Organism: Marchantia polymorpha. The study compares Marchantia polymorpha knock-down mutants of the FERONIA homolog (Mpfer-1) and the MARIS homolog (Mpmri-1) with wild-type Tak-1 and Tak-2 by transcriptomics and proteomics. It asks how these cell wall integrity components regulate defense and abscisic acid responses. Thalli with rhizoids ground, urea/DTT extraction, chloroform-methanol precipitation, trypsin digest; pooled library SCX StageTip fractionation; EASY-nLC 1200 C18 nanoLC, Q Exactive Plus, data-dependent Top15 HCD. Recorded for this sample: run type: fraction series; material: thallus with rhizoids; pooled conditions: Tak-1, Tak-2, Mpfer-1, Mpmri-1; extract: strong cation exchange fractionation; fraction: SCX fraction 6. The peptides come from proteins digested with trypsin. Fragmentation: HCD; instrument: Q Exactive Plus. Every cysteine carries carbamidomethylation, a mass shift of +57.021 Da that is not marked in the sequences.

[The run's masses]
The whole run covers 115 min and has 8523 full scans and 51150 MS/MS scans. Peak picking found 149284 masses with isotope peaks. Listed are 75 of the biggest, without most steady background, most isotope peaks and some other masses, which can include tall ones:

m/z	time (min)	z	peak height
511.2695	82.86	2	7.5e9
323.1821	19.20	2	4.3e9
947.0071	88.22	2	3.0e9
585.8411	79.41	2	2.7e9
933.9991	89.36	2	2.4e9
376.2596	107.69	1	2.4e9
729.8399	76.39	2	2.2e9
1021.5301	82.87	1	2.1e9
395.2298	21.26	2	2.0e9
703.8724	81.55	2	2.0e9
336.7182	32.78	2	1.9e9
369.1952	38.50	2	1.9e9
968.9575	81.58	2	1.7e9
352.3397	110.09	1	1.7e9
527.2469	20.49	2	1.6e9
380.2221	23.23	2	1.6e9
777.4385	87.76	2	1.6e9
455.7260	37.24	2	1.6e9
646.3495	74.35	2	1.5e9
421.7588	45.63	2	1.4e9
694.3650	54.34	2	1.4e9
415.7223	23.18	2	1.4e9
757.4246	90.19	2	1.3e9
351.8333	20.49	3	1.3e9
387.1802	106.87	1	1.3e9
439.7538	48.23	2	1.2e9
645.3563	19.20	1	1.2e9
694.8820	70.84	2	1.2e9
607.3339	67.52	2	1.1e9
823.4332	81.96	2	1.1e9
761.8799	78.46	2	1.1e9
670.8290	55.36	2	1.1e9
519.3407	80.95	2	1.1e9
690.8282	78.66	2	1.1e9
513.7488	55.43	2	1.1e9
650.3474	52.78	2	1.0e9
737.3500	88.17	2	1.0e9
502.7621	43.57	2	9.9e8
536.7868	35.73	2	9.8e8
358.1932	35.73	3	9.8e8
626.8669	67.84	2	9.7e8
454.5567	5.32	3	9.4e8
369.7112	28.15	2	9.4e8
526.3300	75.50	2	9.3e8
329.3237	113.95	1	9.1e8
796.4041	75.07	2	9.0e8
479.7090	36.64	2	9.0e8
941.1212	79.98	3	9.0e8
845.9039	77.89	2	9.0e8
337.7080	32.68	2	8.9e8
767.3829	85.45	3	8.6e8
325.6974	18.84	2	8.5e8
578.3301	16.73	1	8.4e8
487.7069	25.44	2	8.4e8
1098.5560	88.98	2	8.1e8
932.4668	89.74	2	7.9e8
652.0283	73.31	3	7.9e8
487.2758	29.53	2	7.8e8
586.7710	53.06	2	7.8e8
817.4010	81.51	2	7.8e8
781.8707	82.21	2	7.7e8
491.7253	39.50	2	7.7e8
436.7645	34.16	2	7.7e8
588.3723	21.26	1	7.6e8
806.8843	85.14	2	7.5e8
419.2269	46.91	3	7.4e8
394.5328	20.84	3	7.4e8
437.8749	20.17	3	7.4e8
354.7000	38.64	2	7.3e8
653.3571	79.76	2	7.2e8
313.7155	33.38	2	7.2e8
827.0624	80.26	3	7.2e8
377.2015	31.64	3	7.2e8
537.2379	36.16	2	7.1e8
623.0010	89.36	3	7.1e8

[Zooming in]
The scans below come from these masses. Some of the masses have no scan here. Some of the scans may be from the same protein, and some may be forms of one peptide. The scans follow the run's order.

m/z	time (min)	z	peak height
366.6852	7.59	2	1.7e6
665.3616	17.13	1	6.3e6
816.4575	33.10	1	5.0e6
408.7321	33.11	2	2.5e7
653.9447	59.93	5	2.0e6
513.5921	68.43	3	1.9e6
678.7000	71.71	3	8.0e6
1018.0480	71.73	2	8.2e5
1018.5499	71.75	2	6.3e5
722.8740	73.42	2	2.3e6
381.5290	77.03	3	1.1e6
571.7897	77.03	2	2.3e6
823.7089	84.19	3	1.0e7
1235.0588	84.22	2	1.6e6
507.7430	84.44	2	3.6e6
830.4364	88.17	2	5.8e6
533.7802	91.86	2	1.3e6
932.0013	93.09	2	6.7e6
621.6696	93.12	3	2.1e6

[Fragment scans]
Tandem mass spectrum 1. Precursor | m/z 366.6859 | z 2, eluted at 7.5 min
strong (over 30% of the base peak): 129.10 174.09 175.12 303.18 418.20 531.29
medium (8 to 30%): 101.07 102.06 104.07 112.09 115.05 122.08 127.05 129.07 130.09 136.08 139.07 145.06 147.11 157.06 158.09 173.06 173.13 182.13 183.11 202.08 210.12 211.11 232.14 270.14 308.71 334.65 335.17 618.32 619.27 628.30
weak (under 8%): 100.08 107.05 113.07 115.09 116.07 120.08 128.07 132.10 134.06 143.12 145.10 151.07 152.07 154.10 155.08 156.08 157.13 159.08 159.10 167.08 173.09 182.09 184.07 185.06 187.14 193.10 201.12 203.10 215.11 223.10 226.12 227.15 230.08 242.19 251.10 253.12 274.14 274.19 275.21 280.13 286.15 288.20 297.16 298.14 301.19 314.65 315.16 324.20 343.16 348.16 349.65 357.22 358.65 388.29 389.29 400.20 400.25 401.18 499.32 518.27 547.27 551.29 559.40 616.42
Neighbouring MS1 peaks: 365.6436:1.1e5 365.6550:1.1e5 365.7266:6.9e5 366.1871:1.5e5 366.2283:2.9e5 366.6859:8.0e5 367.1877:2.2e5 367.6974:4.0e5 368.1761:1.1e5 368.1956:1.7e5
Likeliest peptide: NSLDAGR (confident, 99%)
Assignments: 418.20 = y4; 303.18 = y3; 175.12 = y1; 531.29 = y5; 174.09 = a2; 202.08 = b2; 618.32 = y6; 232.14 = y2; 158.09 = y1-NH3; 112.09 = immonium R-NH3; 298.14 = b3-NH3; 184.07 = b2-H2O; 315.16 = b3; 401.18 = y4-NH3; 400.20 = y4-H2O; 185.06 = b2-NH3; 215.11 = y2-NH3; 297.16 = b3-H2O; 286.15 = y3-NH3

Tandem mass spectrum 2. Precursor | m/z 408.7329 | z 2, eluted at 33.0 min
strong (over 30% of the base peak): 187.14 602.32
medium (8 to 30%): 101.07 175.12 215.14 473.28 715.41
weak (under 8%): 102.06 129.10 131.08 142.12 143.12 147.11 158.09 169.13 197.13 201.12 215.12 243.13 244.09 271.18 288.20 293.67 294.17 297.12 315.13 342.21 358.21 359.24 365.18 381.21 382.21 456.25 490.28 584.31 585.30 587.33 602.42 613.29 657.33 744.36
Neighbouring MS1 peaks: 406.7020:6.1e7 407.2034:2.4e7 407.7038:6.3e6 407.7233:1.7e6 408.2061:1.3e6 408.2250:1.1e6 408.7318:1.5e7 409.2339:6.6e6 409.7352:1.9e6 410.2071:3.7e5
Likeliest peptide: TLENALR (confident, 99%)
Assignments: 187.14 = a2; 602.32 = y5; 473.28 = y4; 215.14 = b2; 175.12 = y1; 715.41 = y6; 584.31 = y5-H2O; 585.30 = y5-NH3; 359.24 = y3; 315.13 = int. ENA; 288.20 = y2; 271.18 = y2-NH3; 243.13 = int. LE; 456.25 = y4-NH3; 358.21 = y6++; 158.09 = y1-NH3; 102.06 = immonium E; 297.12 = int. ENA-H2O; 197.13 = b2-H2O; 342.21 = y3-NH3; 244.09 = int. EN

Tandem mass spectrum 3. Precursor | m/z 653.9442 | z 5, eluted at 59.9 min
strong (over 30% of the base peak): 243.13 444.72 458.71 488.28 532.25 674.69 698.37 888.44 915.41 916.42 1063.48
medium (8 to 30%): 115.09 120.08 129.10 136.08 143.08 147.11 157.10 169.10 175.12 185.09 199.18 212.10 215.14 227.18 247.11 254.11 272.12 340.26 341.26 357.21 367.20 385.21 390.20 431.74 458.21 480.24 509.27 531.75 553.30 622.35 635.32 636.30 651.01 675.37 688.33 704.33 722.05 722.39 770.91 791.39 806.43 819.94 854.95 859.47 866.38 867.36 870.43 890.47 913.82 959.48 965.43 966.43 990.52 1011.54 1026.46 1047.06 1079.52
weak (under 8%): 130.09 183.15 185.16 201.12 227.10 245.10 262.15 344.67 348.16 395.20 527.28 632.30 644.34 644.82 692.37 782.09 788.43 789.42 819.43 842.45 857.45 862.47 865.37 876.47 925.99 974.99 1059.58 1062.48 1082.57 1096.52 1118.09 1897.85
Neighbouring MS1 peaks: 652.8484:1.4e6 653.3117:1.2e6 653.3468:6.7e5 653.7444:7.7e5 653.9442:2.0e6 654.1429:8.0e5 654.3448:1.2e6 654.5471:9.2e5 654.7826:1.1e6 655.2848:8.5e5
Likeliest peptide: unidentified

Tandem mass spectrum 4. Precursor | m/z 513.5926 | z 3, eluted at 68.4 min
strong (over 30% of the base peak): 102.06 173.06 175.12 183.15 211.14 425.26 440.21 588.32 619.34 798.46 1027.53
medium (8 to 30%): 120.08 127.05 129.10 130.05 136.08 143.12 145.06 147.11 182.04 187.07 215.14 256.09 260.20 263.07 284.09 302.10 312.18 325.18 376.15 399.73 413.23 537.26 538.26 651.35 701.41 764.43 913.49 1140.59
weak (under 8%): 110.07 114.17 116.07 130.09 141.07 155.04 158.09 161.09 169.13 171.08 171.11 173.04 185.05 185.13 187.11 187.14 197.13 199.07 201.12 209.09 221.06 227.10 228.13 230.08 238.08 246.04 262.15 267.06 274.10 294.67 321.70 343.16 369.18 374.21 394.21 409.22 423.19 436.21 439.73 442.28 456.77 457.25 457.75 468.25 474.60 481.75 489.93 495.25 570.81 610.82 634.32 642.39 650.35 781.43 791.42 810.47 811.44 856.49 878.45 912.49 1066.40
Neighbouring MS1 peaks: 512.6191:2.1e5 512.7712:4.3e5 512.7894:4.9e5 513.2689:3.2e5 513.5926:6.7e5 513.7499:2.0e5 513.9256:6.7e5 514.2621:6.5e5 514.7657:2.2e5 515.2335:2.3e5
Likeliest peptide: DGEPLNDPLYIHR (confident, 99%)
Assignments: 798.46 = y6; 183.15 = int. PL-CO; 102.06 = immonium E; 173.06 = b2; 440.21 = int. PLND; 588.32 = y4; 1027.53 = y8; 211.14 = int. PL; 619.34 = y10++; 425.26 = y3; 175.12 = y1; 312.18 = y2; 136.08 = immonium Y; 399.73 = y6++; 145.06 = a2; 302.10 = b3; 325.18 = int. PLN; 913.49 = y7; 187.07 = int. GE; 284.09 = b3-H2O; 701.41 = y5; 537.26 = int. PLNDP; 413.23 = y10+++; 570.81 = y9++; 274.10 = a3; 343.16 = int. LND; 650.35 = int. PLNDPL; 227.10 = int. EP; 110.07 = immonium H; 294.67 = y4++; 228.13 = int. LN; 610.82 = y10-NH3++; 155.04 = b2-H2O; 158.09 = y1-NH3; 457.75 = y7++ isotope; 209.09 = int. EP-H2O; 457.25 = y7++; 230.08 = int. ND; 781.43 = y6-NH3

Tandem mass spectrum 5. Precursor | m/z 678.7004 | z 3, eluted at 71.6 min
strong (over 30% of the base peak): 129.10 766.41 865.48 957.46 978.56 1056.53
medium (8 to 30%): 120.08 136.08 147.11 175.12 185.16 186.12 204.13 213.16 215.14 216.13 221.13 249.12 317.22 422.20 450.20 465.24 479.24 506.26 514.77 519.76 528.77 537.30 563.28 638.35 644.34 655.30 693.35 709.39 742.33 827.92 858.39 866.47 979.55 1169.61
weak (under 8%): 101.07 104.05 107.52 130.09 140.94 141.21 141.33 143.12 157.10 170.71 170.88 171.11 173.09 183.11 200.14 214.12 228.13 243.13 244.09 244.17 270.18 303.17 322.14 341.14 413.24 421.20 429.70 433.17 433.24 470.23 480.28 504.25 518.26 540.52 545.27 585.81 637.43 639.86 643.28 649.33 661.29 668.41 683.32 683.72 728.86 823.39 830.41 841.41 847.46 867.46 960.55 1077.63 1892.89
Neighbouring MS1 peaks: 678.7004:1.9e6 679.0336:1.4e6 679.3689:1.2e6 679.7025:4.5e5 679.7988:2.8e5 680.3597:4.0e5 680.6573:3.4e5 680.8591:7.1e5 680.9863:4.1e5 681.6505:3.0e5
Likeliest peptide: SKSPQDTNVVIVGATGYIGK (confident, 99%)
Assignments: 766.41 = y8; 865.48 = y9; 129.10 = y1-H2O; 978.56 = y10; 957.46 = b9; 1056.53 = b10; 858.39 = b8; 204.13 = y2; 479.24 = b9++; 216.13 = b2; 317.22 = y3; 136.08 = immonium Y; 1169.61 = b11; 866.47 = y17++; 537.30 = y5; 213.16 = int. VI; 147.11 = y1; 709.39 = y7; 638.35 = y6; 528.77 = b10++; 185.16 = int. VI-CO; 186.12 = y2-H2O; 519.76 = b10-H2O++; 655.30 = int. PQDTNV; 429.70 = b8++; 101.07 = immonium Q; 303.17 = b3; 433.24 = y9++; 143.12 = int. IG-CO; 214.12 = int. NV; 228.13 = int. VGA; 157.10 = int. VG; 1077.63 = y11; 960.55 = y10-H2O; 130.09 = y1-NH3; 480.28 = y4; 244.09 = int. QD; 470.23 = b9-H2O++; 847.46 = y9-H2O; 171.11 = int. IG; 341.14 = int. PQD; 173.09 = int. AT; 270.18 = int. IVG; 322.14 = int. TGY

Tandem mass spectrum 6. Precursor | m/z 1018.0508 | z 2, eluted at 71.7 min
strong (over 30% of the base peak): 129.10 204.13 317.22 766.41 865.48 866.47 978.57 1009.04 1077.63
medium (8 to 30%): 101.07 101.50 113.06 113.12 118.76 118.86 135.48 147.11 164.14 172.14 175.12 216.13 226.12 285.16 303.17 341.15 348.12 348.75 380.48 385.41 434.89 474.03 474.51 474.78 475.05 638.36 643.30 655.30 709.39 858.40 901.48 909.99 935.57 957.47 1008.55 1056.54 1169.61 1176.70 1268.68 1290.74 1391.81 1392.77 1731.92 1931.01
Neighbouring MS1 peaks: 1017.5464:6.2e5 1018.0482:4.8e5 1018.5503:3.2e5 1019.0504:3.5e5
Likeliest peptide: SKSPQDTNVVIVGATGYIGK via the M+1 peak (confident, 99%)
Assignments: 866.47 = y17++; 766.41 = y8; 1077.63 = y11; 978.57 = y10; 204.13 = y2; 865.48 = y9; 129.10 = y1-H2O; 317.22 = y3; 1009.04 = precursor-NH3++; 909.99 = y18++; 216.13 = b2; 1290.74 = y13; 1056.54 = b10; 1008.55 = precursor-H2O++; 1391.81 = y14; 341.15 = int. PQD; 303.17 = b3; 1268.68 = b12; 643.30 = b6; 1731.92 = y17; 638.36 = y6; 1169.61 = b11; 957.47 = b9; 709.39 = y7; 1176.70 = y12; 285.16 = b3-H2O; 101.07 = immonium Q; 147.11 = y1; 226.12 = int. PQ; 858.40 = b8; 901.48 = y18-NH3++

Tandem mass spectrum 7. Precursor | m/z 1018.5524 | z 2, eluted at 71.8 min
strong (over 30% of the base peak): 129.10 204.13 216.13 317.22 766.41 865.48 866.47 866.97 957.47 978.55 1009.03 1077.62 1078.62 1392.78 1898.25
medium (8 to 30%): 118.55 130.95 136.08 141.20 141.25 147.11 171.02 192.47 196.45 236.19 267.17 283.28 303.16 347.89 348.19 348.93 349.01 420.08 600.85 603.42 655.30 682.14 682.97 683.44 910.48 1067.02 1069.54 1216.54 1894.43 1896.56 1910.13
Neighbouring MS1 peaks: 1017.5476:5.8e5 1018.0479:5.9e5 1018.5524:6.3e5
Likeliest peptide: SKSPQDTNVVIVGATGYIGK via the M+2 peak (fairly confident, 90%)
Assignments: 866.97 = y17++ isotope; 204.13 = y2; 866.47 = y17++; 1078.62 = y11 isotope; 865.48 = y9; 766.41 = y8; 129.10 = y1-H2O; 978.55 = y10; 317.22 = y3; 216.13 = b2; 1077.62 = y11; 1009.03 = precursor-NH3++; 957.47 = b9; 136.08 = immonium Y; 147.11 = y1; 303.16 = b3

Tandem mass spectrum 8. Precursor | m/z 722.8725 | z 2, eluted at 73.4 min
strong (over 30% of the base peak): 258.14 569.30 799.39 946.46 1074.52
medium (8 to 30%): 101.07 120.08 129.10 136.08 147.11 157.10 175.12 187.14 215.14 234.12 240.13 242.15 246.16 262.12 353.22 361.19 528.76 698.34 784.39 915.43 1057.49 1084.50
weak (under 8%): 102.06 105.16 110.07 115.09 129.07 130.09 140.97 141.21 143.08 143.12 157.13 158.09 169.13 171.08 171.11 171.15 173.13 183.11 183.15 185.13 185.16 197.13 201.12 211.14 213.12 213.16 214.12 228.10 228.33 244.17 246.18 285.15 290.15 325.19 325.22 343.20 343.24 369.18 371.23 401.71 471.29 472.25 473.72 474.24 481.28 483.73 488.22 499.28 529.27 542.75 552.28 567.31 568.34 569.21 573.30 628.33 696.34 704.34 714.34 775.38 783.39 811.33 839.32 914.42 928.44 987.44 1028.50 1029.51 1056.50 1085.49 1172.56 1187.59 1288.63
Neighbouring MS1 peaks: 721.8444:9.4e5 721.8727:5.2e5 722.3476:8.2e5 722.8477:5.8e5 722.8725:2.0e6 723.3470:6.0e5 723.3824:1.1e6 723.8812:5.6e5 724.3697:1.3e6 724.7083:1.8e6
Likeliest peptide: GVTLQFTEPPEAR (confident, 99%)
Assignments: 569.30 = y5; 946.46 = y8; 799.39 = y7; 258.14 = b3; 1074.52 = y9; 240.13 = b3-H2O; 129.10 = a2; 246.16 = y2; 353.22 = b4-H2O; 215.14 = int. TL; 187.14 = int. TL-CO; 698.34 = y6; 175.12 = y1; 120.08 = immonium F; 242.15 = int. LQ; 1057.49 = y9-NH3; 157.10 = b2; 101.07 = immonium Q; 528.76 = y9-H2O++; 343.20 = int. TLQ; 1187.59 = y10; 343.24 = a4; 325.19 = int. TLQ-H2O; 371.23 = b4; 201.12 = int. VT; 1056.50 = y9-H2O; 102.06 = immonium E; 471.29 = a5; 197.13 = int. TL-H2O; 928.44 = y8-H2O; 481.28 = b5-H2O; 173.13 = int. VT-CO; 158.09 = y1-NH3; 472.25 = y4; 552.28 = y5-NH3; 183.11 = int. VT-H2O; 499.28 = b5

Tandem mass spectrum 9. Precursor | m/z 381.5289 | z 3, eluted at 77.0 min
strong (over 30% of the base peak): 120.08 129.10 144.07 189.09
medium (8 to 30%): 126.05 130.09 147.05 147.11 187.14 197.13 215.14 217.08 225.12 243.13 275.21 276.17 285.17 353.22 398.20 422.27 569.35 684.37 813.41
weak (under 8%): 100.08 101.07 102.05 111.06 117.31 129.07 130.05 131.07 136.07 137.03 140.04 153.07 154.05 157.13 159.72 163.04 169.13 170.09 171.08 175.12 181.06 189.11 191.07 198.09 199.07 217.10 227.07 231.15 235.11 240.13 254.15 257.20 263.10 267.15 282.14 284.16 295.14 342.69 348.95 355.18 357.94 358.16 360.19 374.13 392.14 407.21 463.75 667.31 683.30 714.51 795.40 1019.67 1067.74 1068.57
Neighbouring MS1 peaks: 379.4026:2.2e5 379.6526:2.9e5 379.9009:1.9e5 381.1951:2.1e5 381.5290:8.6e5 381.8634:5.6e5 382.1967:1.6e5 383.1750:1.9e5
Likeliest peptide: DTLEDFFKK (confident, 99%)
Assignments: 129.10 = y1-H2O; 120.08 = immonium F; 189.09 = a2; 398.20 = y6-H2O++; 813.41 = y6; 684.37 = y5; 275.21 = y2; 217.08 = b2; 422.27 = y3; 569.35 = y4; 147.11 = y1; 130.09 = y1-NH3; 285.17 = y4++; 199.07 = b2-H2O; 102.05 = immonium E; 463.75 = y7++; 407.21 = y6++; 795.40 = y6-H2O; 392.14 = int. EDF; 358.16 = int. LED; 374.13 = int. EDF-H2O; 257.20 = y2-H2O; 342.69 = y5++

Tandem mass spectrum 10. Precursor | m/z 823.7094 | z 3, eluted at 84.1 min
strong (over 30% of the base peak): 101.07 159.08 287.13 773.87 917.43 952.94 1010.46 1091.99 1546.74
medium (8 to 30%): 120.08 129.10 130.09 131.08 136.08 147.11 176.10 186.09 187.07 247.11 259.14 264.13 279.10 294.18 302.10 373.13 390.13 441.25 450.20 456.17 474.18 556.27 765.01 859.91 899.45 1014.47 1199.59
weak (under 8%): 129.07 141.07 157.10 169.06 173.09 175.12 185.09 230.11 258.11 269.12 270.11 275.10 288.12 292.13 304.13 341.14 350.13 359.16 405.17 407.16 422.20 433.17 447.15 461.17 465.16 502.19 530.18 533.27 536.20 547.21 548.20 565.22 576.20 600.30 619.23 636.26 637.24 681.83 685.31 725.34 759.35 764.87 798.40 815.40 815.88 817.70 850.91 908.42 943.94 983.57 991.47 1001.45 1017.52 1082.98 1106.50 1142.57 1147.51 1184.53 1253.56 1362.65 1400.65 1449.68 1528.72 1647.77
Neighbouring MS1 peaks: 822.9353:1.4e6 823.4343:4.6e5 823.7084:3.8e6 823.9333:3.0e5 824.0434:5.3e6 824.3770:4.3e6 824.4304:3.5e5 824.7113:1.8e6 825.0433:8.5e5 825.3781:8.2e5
Likeliest peptide: TGQYDADATPSYGKDTLEDFFK (confident, 99%)
Assignments: 101.07 = immonium Q; 773.87 = y13++; 287.13 = b3; 1091.99 = y19++; 1546.74 = y13; 159.08 = b2; 1010.46 = y18++; 952.94 = y17++; 917.43 = y16++; 859.91 = y15++; 136.08 = immonium Y; 186.09 = int. GQ; 147.11 = y1; 120.08 = immonium F; 294.18 = y2; 1199.59 = y10; 441.25 = y3; 129.10 = y1-H2O; 131.08 = a2; 1014.47 = y8; 302.10 = int. DAD; 373.13 = int. DADA; 556.27 = y4; 899.45 = y7; 187.07 = int. DA; 450.20 = b4; 259.14 = a3; 264.13 = int. QY-CO; 279.10 = int. YD; 130.09 = y1-NH3; 422.20 = a4; 269.12 = b3-H2O; 725.34 = y12++; 405.17 = int. PSYG; 1449.68 = y12; 619.23 = b6-NH3; 565.22 = b5; 681.83 = y11++; 465.16 = int. YDAD; 685.31 = y5; 1001.45 = y18-H2O++; 1082.98 = y19-H2O++; 548.20 = b5-NH3; 1362.65 = y11; 600.30 = y10++; 270.11 = b3-NH3; 185.09 = int. PS; 1147.51 = y20-NH3++; 943.94 = y17-H2O++; 533.27 = int. PSYGK; 258.11 = int. ADA; 764.87 = y13-H2O++; 547.21 = b5-H2O; 359.16 = int. ADAT; 433.17 = b4-NH3; 817.70 = precursor-H2O+++; 1142.57 = y9; 850.91 = y15-H2O++; 350.13 = int. YDA; 288.12 = int. DAT; 908.42 = y16-H2O++; 798.40 = y6; 292.13 = int. QY; 1528.72 = y13-H2O; 815.88 = y14-NH3++; 407.16 = int. QYD; 141.07 = b2-H2O; 173.09 = int. AT; 157.10 = int. PS-CO; 636.26 = b6; 1184.53 = y21++

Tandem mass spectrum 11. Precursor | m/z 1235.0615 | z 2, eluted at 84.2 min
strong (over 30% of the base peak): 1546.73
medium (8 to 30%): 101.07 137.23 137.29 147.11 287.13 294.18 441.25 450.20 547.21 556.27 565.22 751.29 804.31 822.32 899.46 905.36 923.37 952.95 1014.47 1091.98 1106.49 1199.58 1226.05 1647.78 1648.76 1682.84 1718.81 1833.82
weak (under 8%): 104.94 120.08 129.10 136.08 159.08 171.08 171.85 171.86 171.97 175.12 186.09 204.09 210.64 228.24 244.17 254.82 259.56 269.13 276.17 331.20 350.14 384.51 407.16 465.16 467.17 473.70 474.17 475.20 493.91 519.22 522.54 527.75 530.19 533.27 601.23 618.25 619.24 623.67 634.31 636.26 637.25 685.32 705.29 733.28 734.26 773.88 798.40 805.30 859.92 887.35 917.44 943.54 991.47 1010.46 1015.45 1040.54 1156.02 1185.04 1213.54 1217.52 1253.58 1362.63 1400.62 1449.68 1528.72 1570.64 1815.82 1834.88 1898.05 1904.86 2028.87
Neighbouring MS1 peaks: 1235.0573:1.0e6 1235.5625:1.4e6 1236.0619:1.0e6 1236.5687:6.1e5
Same neutral mass as scan 10, at another charge and at about the same time. The peaks in common include that scan's y12, y13, y13++, y15++, y16++, y17++, y18++ and y19++.
Likeliest peptide: TGQYDADATPSYGKDTLEDFFK (confident, 99%)
Assignments: 1546.73 = y13; 287.13 = b3; 1226.05 = precursor-H2O++; 441.25 = y3; 923.37 = b9; 1647.78 = y14; 751.29 = b7; 101.07 = immonium Q; 1718.81 = y15; 1199.58 = y10; 905.36 = b9-H2O; 565.22 = b5; 294.18 = y2; 556.27 = y4; 952.95 = y17++; 899.46 = y7; 822.32 = b8; 147.11 = y1; 1091.98 = y19++; 450.20 = b4; 547.21 = b5-H2O; 1014.47 = y8; 804.31 = b8-H2O; 1528.72 = y13-H2O; 685.32 = y5; 636.26 = b6; 618.25 = b6-H2O; 733.28 = b7-H2O; 136.08 = immonium Y; 773.88 = y13++; 619.24 = b6-NH3; 129.10 = y1-H2O; 465.16 = int. YDAD; 2028.87 = b19; 1010.46 = y18++; 798.40 = y6; 120.08 = immonium F; 859.92 = y15++; 1904.86 = y17; 1570.64 = b15; 805.30 = b8-NH3; 1815.82 = y16-H2O; 1449.68 = y12; 533.27 = int. PSYGK; 1156.02 = y20++; 159.08 = b2; 917.44 = y16++; 407.16 = int. QYD; 186.09 = int. GQ; 734.26 = b7-NH3; 276.17 = y2-H2O; 269.13 = b3-H2O

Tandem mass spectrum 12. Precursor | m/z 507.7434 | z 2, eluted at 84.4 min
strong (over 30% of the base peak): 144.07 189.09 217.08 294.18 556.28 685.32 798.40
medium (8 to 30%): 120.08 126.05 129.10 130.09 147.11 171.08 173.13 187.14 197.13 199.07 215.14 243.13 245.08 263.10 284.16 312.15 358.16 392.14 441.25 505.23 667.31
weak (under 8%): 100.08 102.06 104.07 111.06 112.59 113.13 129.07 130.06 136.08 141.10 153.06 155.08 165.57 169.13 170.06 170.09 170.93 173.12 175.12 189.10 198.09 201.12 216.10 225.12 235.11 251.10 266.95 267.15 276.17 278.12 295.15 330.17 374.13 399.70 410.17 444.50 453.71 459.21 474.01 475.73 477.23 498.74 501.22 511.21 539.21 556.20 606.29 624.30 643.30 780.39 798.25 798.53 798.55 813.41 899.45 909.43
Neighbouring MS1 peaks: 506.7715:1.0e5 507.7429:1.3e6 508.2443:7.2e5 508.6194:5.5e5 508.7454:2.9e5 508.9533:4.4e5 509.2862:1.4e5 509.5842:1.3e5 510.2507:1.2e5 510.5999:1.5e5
Against scan 9, the neutral mass is about 128.09 Da lighter. The peaks in common include that scan's b2 and y1. Shifted by that mass, divided by the ion's charge: scan 9's y3 to 294.18 (y2 here), y4 to 441.25 (y3 here), y5 to 556.28 (y4 here), y6 to 685.32 (y5 here), y7++ to 399.70 (y6++ here).
Likeliest peptide: DTLEDFFK (confident, 99%)
Assignments: 189.09 = a2; 798.40 = y6; 685.32 = y5; 217.08 = b2; 556.28 = y4; 294.18 = y2; 441.25 = y3; 120.08 = immonium F; 147.11 = y1; 199.07 = b2-H2O; 129.10 = y1-H2O; 667.31 = y5-H2O; 392.14 = int. EDF; 312.15 = b3-H2O; 358.16 = int. LED; 130.09 = y1-NH3; 187.14 = int. TL-CO; 215.14 = int. TL; 243.13 = int. LE; 263.10 = int. DF; 197.13 = int. TL-H2O; 505.23 = int. LEDF; 245.08 = int. ED; 399.70 = y6++; 276.17 = y2-H2O; 374.13 = int. EDF-H2O; 235.11 = int. DF-CO; 102.06 = immonium E; 899.45 = y7; 410.17 = int. DFF; 225.12 = int. LE-H2O; 498.74 = precursor-H2O++; 267.15 = int. FF-CO; 330.17 = b3; 539.21 = int. EDFF; 780.39 = y6-H2O; 459.21 = b4; 295.15 = int. FF

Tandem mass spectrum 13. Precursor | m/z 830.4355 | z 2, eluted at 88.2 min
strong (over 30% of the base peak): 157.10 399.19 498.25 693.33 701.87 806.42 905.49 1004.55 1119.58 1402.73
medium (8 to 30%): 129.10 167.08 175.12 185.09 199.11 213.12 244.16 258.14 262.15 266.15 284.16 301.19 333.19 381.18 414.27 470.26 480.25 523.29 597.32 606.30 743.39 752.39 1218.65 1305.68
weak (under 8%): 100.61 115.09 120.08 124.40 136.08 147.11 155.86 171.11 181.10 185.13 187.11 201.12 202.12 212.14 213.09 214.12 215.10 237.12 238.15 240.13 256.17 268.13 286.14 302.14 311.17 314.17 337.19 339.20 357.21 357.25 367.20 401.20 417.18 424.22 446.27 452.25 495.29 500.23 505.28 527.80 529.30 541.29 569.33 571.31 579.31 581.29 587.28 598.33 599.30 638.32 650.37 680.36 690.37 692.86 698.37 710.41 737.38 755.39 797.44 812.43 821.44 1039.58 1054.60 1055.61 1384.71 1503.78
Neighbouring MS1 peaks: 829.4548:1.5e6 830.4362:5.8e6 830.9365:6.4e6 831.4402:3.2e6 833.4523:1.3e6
Likeliest peptide: GVTPSVDVVISCLASR (fairly confident, 90%)
Assignments: 905.49 = y8; 1119.58 = y10; 806.42 = y7; 693.33 = y6; 701.87 = y13++; 1402.73 = y13; 399.19 = int. PSVD; 157.10 = b2; 1004.55 = y9; 498.25 = int. PSVDV; 185.09 = int. PS; 258.14 = b3; 129.10 = a2; 1305.68 = y12; 752.39 = y14++; 1218.65 = y11; 266.15 = int. PSV-H2O; 597.32 = int. PSVDVV; 606.30 = y5; 284.16 = int. PSV; 262.15 = y2; 523.29 = b6-H2O; 333.19 = y3; 175.12 = y1; 167.08 = int. PS-H2O; 743.39 = y14-H2O++; 199.11 = int. TP; 286.14 = int. TPS; 268.13 = int. TPS-H2O; 446.27 = y4; 821.44 = precursor-H2O++; 171.11 = int. TP-CO; 541.29 = b6; 314.17 = int. VDV; 737.38 = b8-H2O; 755.39 = b8; 692.86 = y13-H2O++; 181.10 = int. TP-H2O; 424.22 = b5-H2O; 638.32 = b7-H2O; 187.11 = int. SV; 185.13 = int. LA; 240.13 = b3-H2O; 302.14 = int. SVD; 1503.78 = y14; 215.10 = int. VD; 401.20 = int. SVDV; 337.19 = b4-H2O; 201.12 = int. VT; 1384.71 = y13-H2O

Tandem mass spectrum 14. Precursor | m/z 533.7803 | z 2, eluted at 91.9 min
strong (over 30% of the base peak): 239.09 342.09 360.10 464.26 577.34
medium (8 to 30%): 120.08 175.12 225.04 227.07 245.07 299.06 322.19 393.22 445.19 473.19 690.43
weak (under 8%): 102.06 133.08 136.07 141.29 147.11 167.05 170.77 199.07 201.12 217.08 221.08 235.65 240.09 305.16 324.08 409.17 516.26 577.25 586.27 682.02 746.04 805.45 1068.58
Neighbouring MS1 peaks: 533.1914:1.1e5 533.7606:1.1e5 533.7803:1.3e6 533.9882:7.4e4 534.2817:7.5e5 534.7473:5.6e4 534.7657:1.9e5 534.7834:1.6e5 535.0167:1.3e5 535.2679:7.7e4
Likeliest peptide: none found

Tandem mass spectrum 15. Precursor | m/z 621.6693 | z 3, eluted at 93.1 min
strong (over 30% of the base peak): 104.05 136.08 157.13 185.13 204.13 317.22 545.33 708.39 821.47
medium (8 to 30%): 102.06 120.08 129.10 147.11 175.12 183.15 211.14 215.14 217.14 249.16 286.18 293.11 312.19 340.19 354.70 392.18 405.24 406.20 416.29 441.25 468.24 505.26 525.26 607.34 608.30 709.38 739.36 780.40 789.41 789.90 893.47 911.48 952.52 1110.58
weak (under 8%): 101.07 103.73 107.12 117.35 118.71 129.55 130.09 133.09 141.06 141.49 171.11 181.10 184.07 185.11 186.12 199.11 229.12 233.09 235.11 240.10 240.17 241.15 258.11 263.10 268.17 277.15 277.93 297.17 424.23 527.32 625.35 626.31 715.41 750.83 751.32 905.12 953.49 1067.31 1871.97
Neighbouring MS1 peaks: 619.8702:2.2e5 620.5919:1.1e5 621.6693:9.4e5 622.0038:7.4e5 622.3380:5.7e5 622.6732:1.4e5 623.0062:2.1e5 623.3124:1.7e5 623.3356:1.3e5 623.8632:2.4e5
Likeliest peptide: ALTPLEQGTMLYEVIGK (confident, 99%)
Assignments: 708.39 = y6; 157.13 = a2; 185.13 = b2; 821.47 = y7; 204.13 = y2; 136.08 = immonium Y; 317.22 = y3; 104.05 = immonium M; 545.33 = y5; 286.18 = b3; 416.29 = y4; 183.15 = int. PL-CO; 129.10 = y1-H2O; 211.14 = int. PL; 392.18 = int. YEV; 293.11 = int. YE; 893.47 = b9-H2O; 340.19 = int. PLE; 147.11 = y1; 1110.58 = y10; 505.26 = int. LYEV; 354.70 = y6++; 789.41 = y14++; 911.48 = b9; 468.24 = y8-NH3++; 102.06 = immonium E; 780.40 = y14-H2O++; 406.20 = int. LYE; 215.14 = int. LT; 249.16 = int. LY-CO; 312.19 = int. LTP; 607.34 = b6-H2O; 171.11 = int. IG; 101.07 = immonium Q; 277.15 = int. LY; 130.09 = y1-NH3; 199.11 = int. TP; 527.32 = y5-H2O; 240.10 = int. EQ-H2O; 625.35 = b6; 229.12 = int. EV; 181.10 = int. TP-H2O; 233.09 = int. TM; 258.11 = int. EQ; 186.12 = y2-H2O; 268.17 = b3-H2O

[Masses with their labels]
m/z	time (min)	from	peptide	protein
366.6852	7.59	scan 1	NSLDAGR	Divinyl chlorophyllide a 8-vinyl-reductase, chloroplastic (A0AAF6BKH3)
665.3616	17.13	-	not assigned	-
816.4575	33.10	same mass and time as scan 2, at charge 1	TLENALR	Divinyl chlorophyllide a 8-vinyl-reductase, chloroplastic (A0AAF6BKH3)
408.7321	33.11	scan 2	TLENALR	Divinyl chlorophyllide a 8-vinyl-reductase, chloroplastic (A0AAF6BKH3)
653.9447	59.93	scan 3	not assigned	-
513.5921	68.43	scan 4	DGEPLNDPLYIHR	FHA domain-containing protein (A0AAF6BXJ1)
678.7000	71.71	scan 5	SKSPQDTNVVIVGATGYIGK	Divinyl chlorophyllide a 8-vinyl-reductase, chloroplastic (A0AAF6BKH3)
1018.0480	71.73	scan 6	SKSPQDTNVVIVGATGYIGK via the M+1 peak	Divinyl chlorophyllide a 8-vinyl-reductase, chloroplastic (A0AAF6BKH3)
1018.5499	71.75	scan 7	SKSPQDTNVVIVGATGYIGK via the M+2 peak	Divinyl chlorophyllide a 8-vinyl-reductase, chloroplastic (A0AAF6BKH3)
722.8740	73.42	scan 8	GVTLQFTEPPEAR	FHA domain-containing protein (A0AAF6BXJ1)
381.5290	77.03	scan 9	DTLEDFFKK	Divinyl chlorophyllide a 8-vinyl-reductase, chloroplastic (A0AAF6BKH3)
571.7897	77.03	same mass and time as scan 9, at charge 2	DTLEDFFKK	Divinyl chlorophyllide a 8-vinyl-reductase, chloroplastic (A0AAF6BKH3)
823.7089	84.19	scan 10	TGQYDADATPSYGKDTLEDFFK	Divinyl chlorophyllide a 8-vinyl-reductase, chloroplastic (A0AAF6BKH3)
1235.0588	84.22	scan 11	TGQYDADATPSYGKDTLEDFFK	Divinyl chlorophyllide a 8-vinyl-reductase, chloroplastic (A0AAF6BKH3)
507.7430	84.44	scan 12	DTLEDFFK	Divinyl chlorophyllide a 8-vinyl-reductase, chloroplastic (A0AAF6BKH3)
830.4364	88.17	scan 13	GVTPSVDVVISCLASR	Divinyl chlorophyllide a 8-vinyl-reductase, chloroplastic (A0AAF6BKH3)
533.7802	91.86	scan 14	not assigned	-
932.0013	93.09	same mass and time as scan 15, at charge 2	ALTPLEQGTMLYEVIGK	Divinyl chlorophyllide a 8-vinyl-reductase, chloroplastic (A0AAF6BKH3)
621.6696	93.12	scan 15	ALTPLEQGTMLYEVIGK	Divinyl chlorophyllide a 8-vinyl-reductase, chloroplastic (A0AAF6BKH3)

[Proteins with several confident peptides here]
- Scans 1, 2, 5, 6, 7, 9, 10, 11, 12, 13 and 15: 8 peptides of Divinyl chlorophyllide a 8-vinyl-reductase, chloroplastic (Mp_5g20690, A0AAF6BKH3). These scans cover residues 92-111, 162-184, 201-207, 319-335 and 389-411 of its 429 residues.
- Scans 4 and 8: 2 peptides of FHA domain-containing protein (Mp_7g08770, A0AAF6BXJ1). These scans cover residues 240-252 and 265-277 of its 376 residues.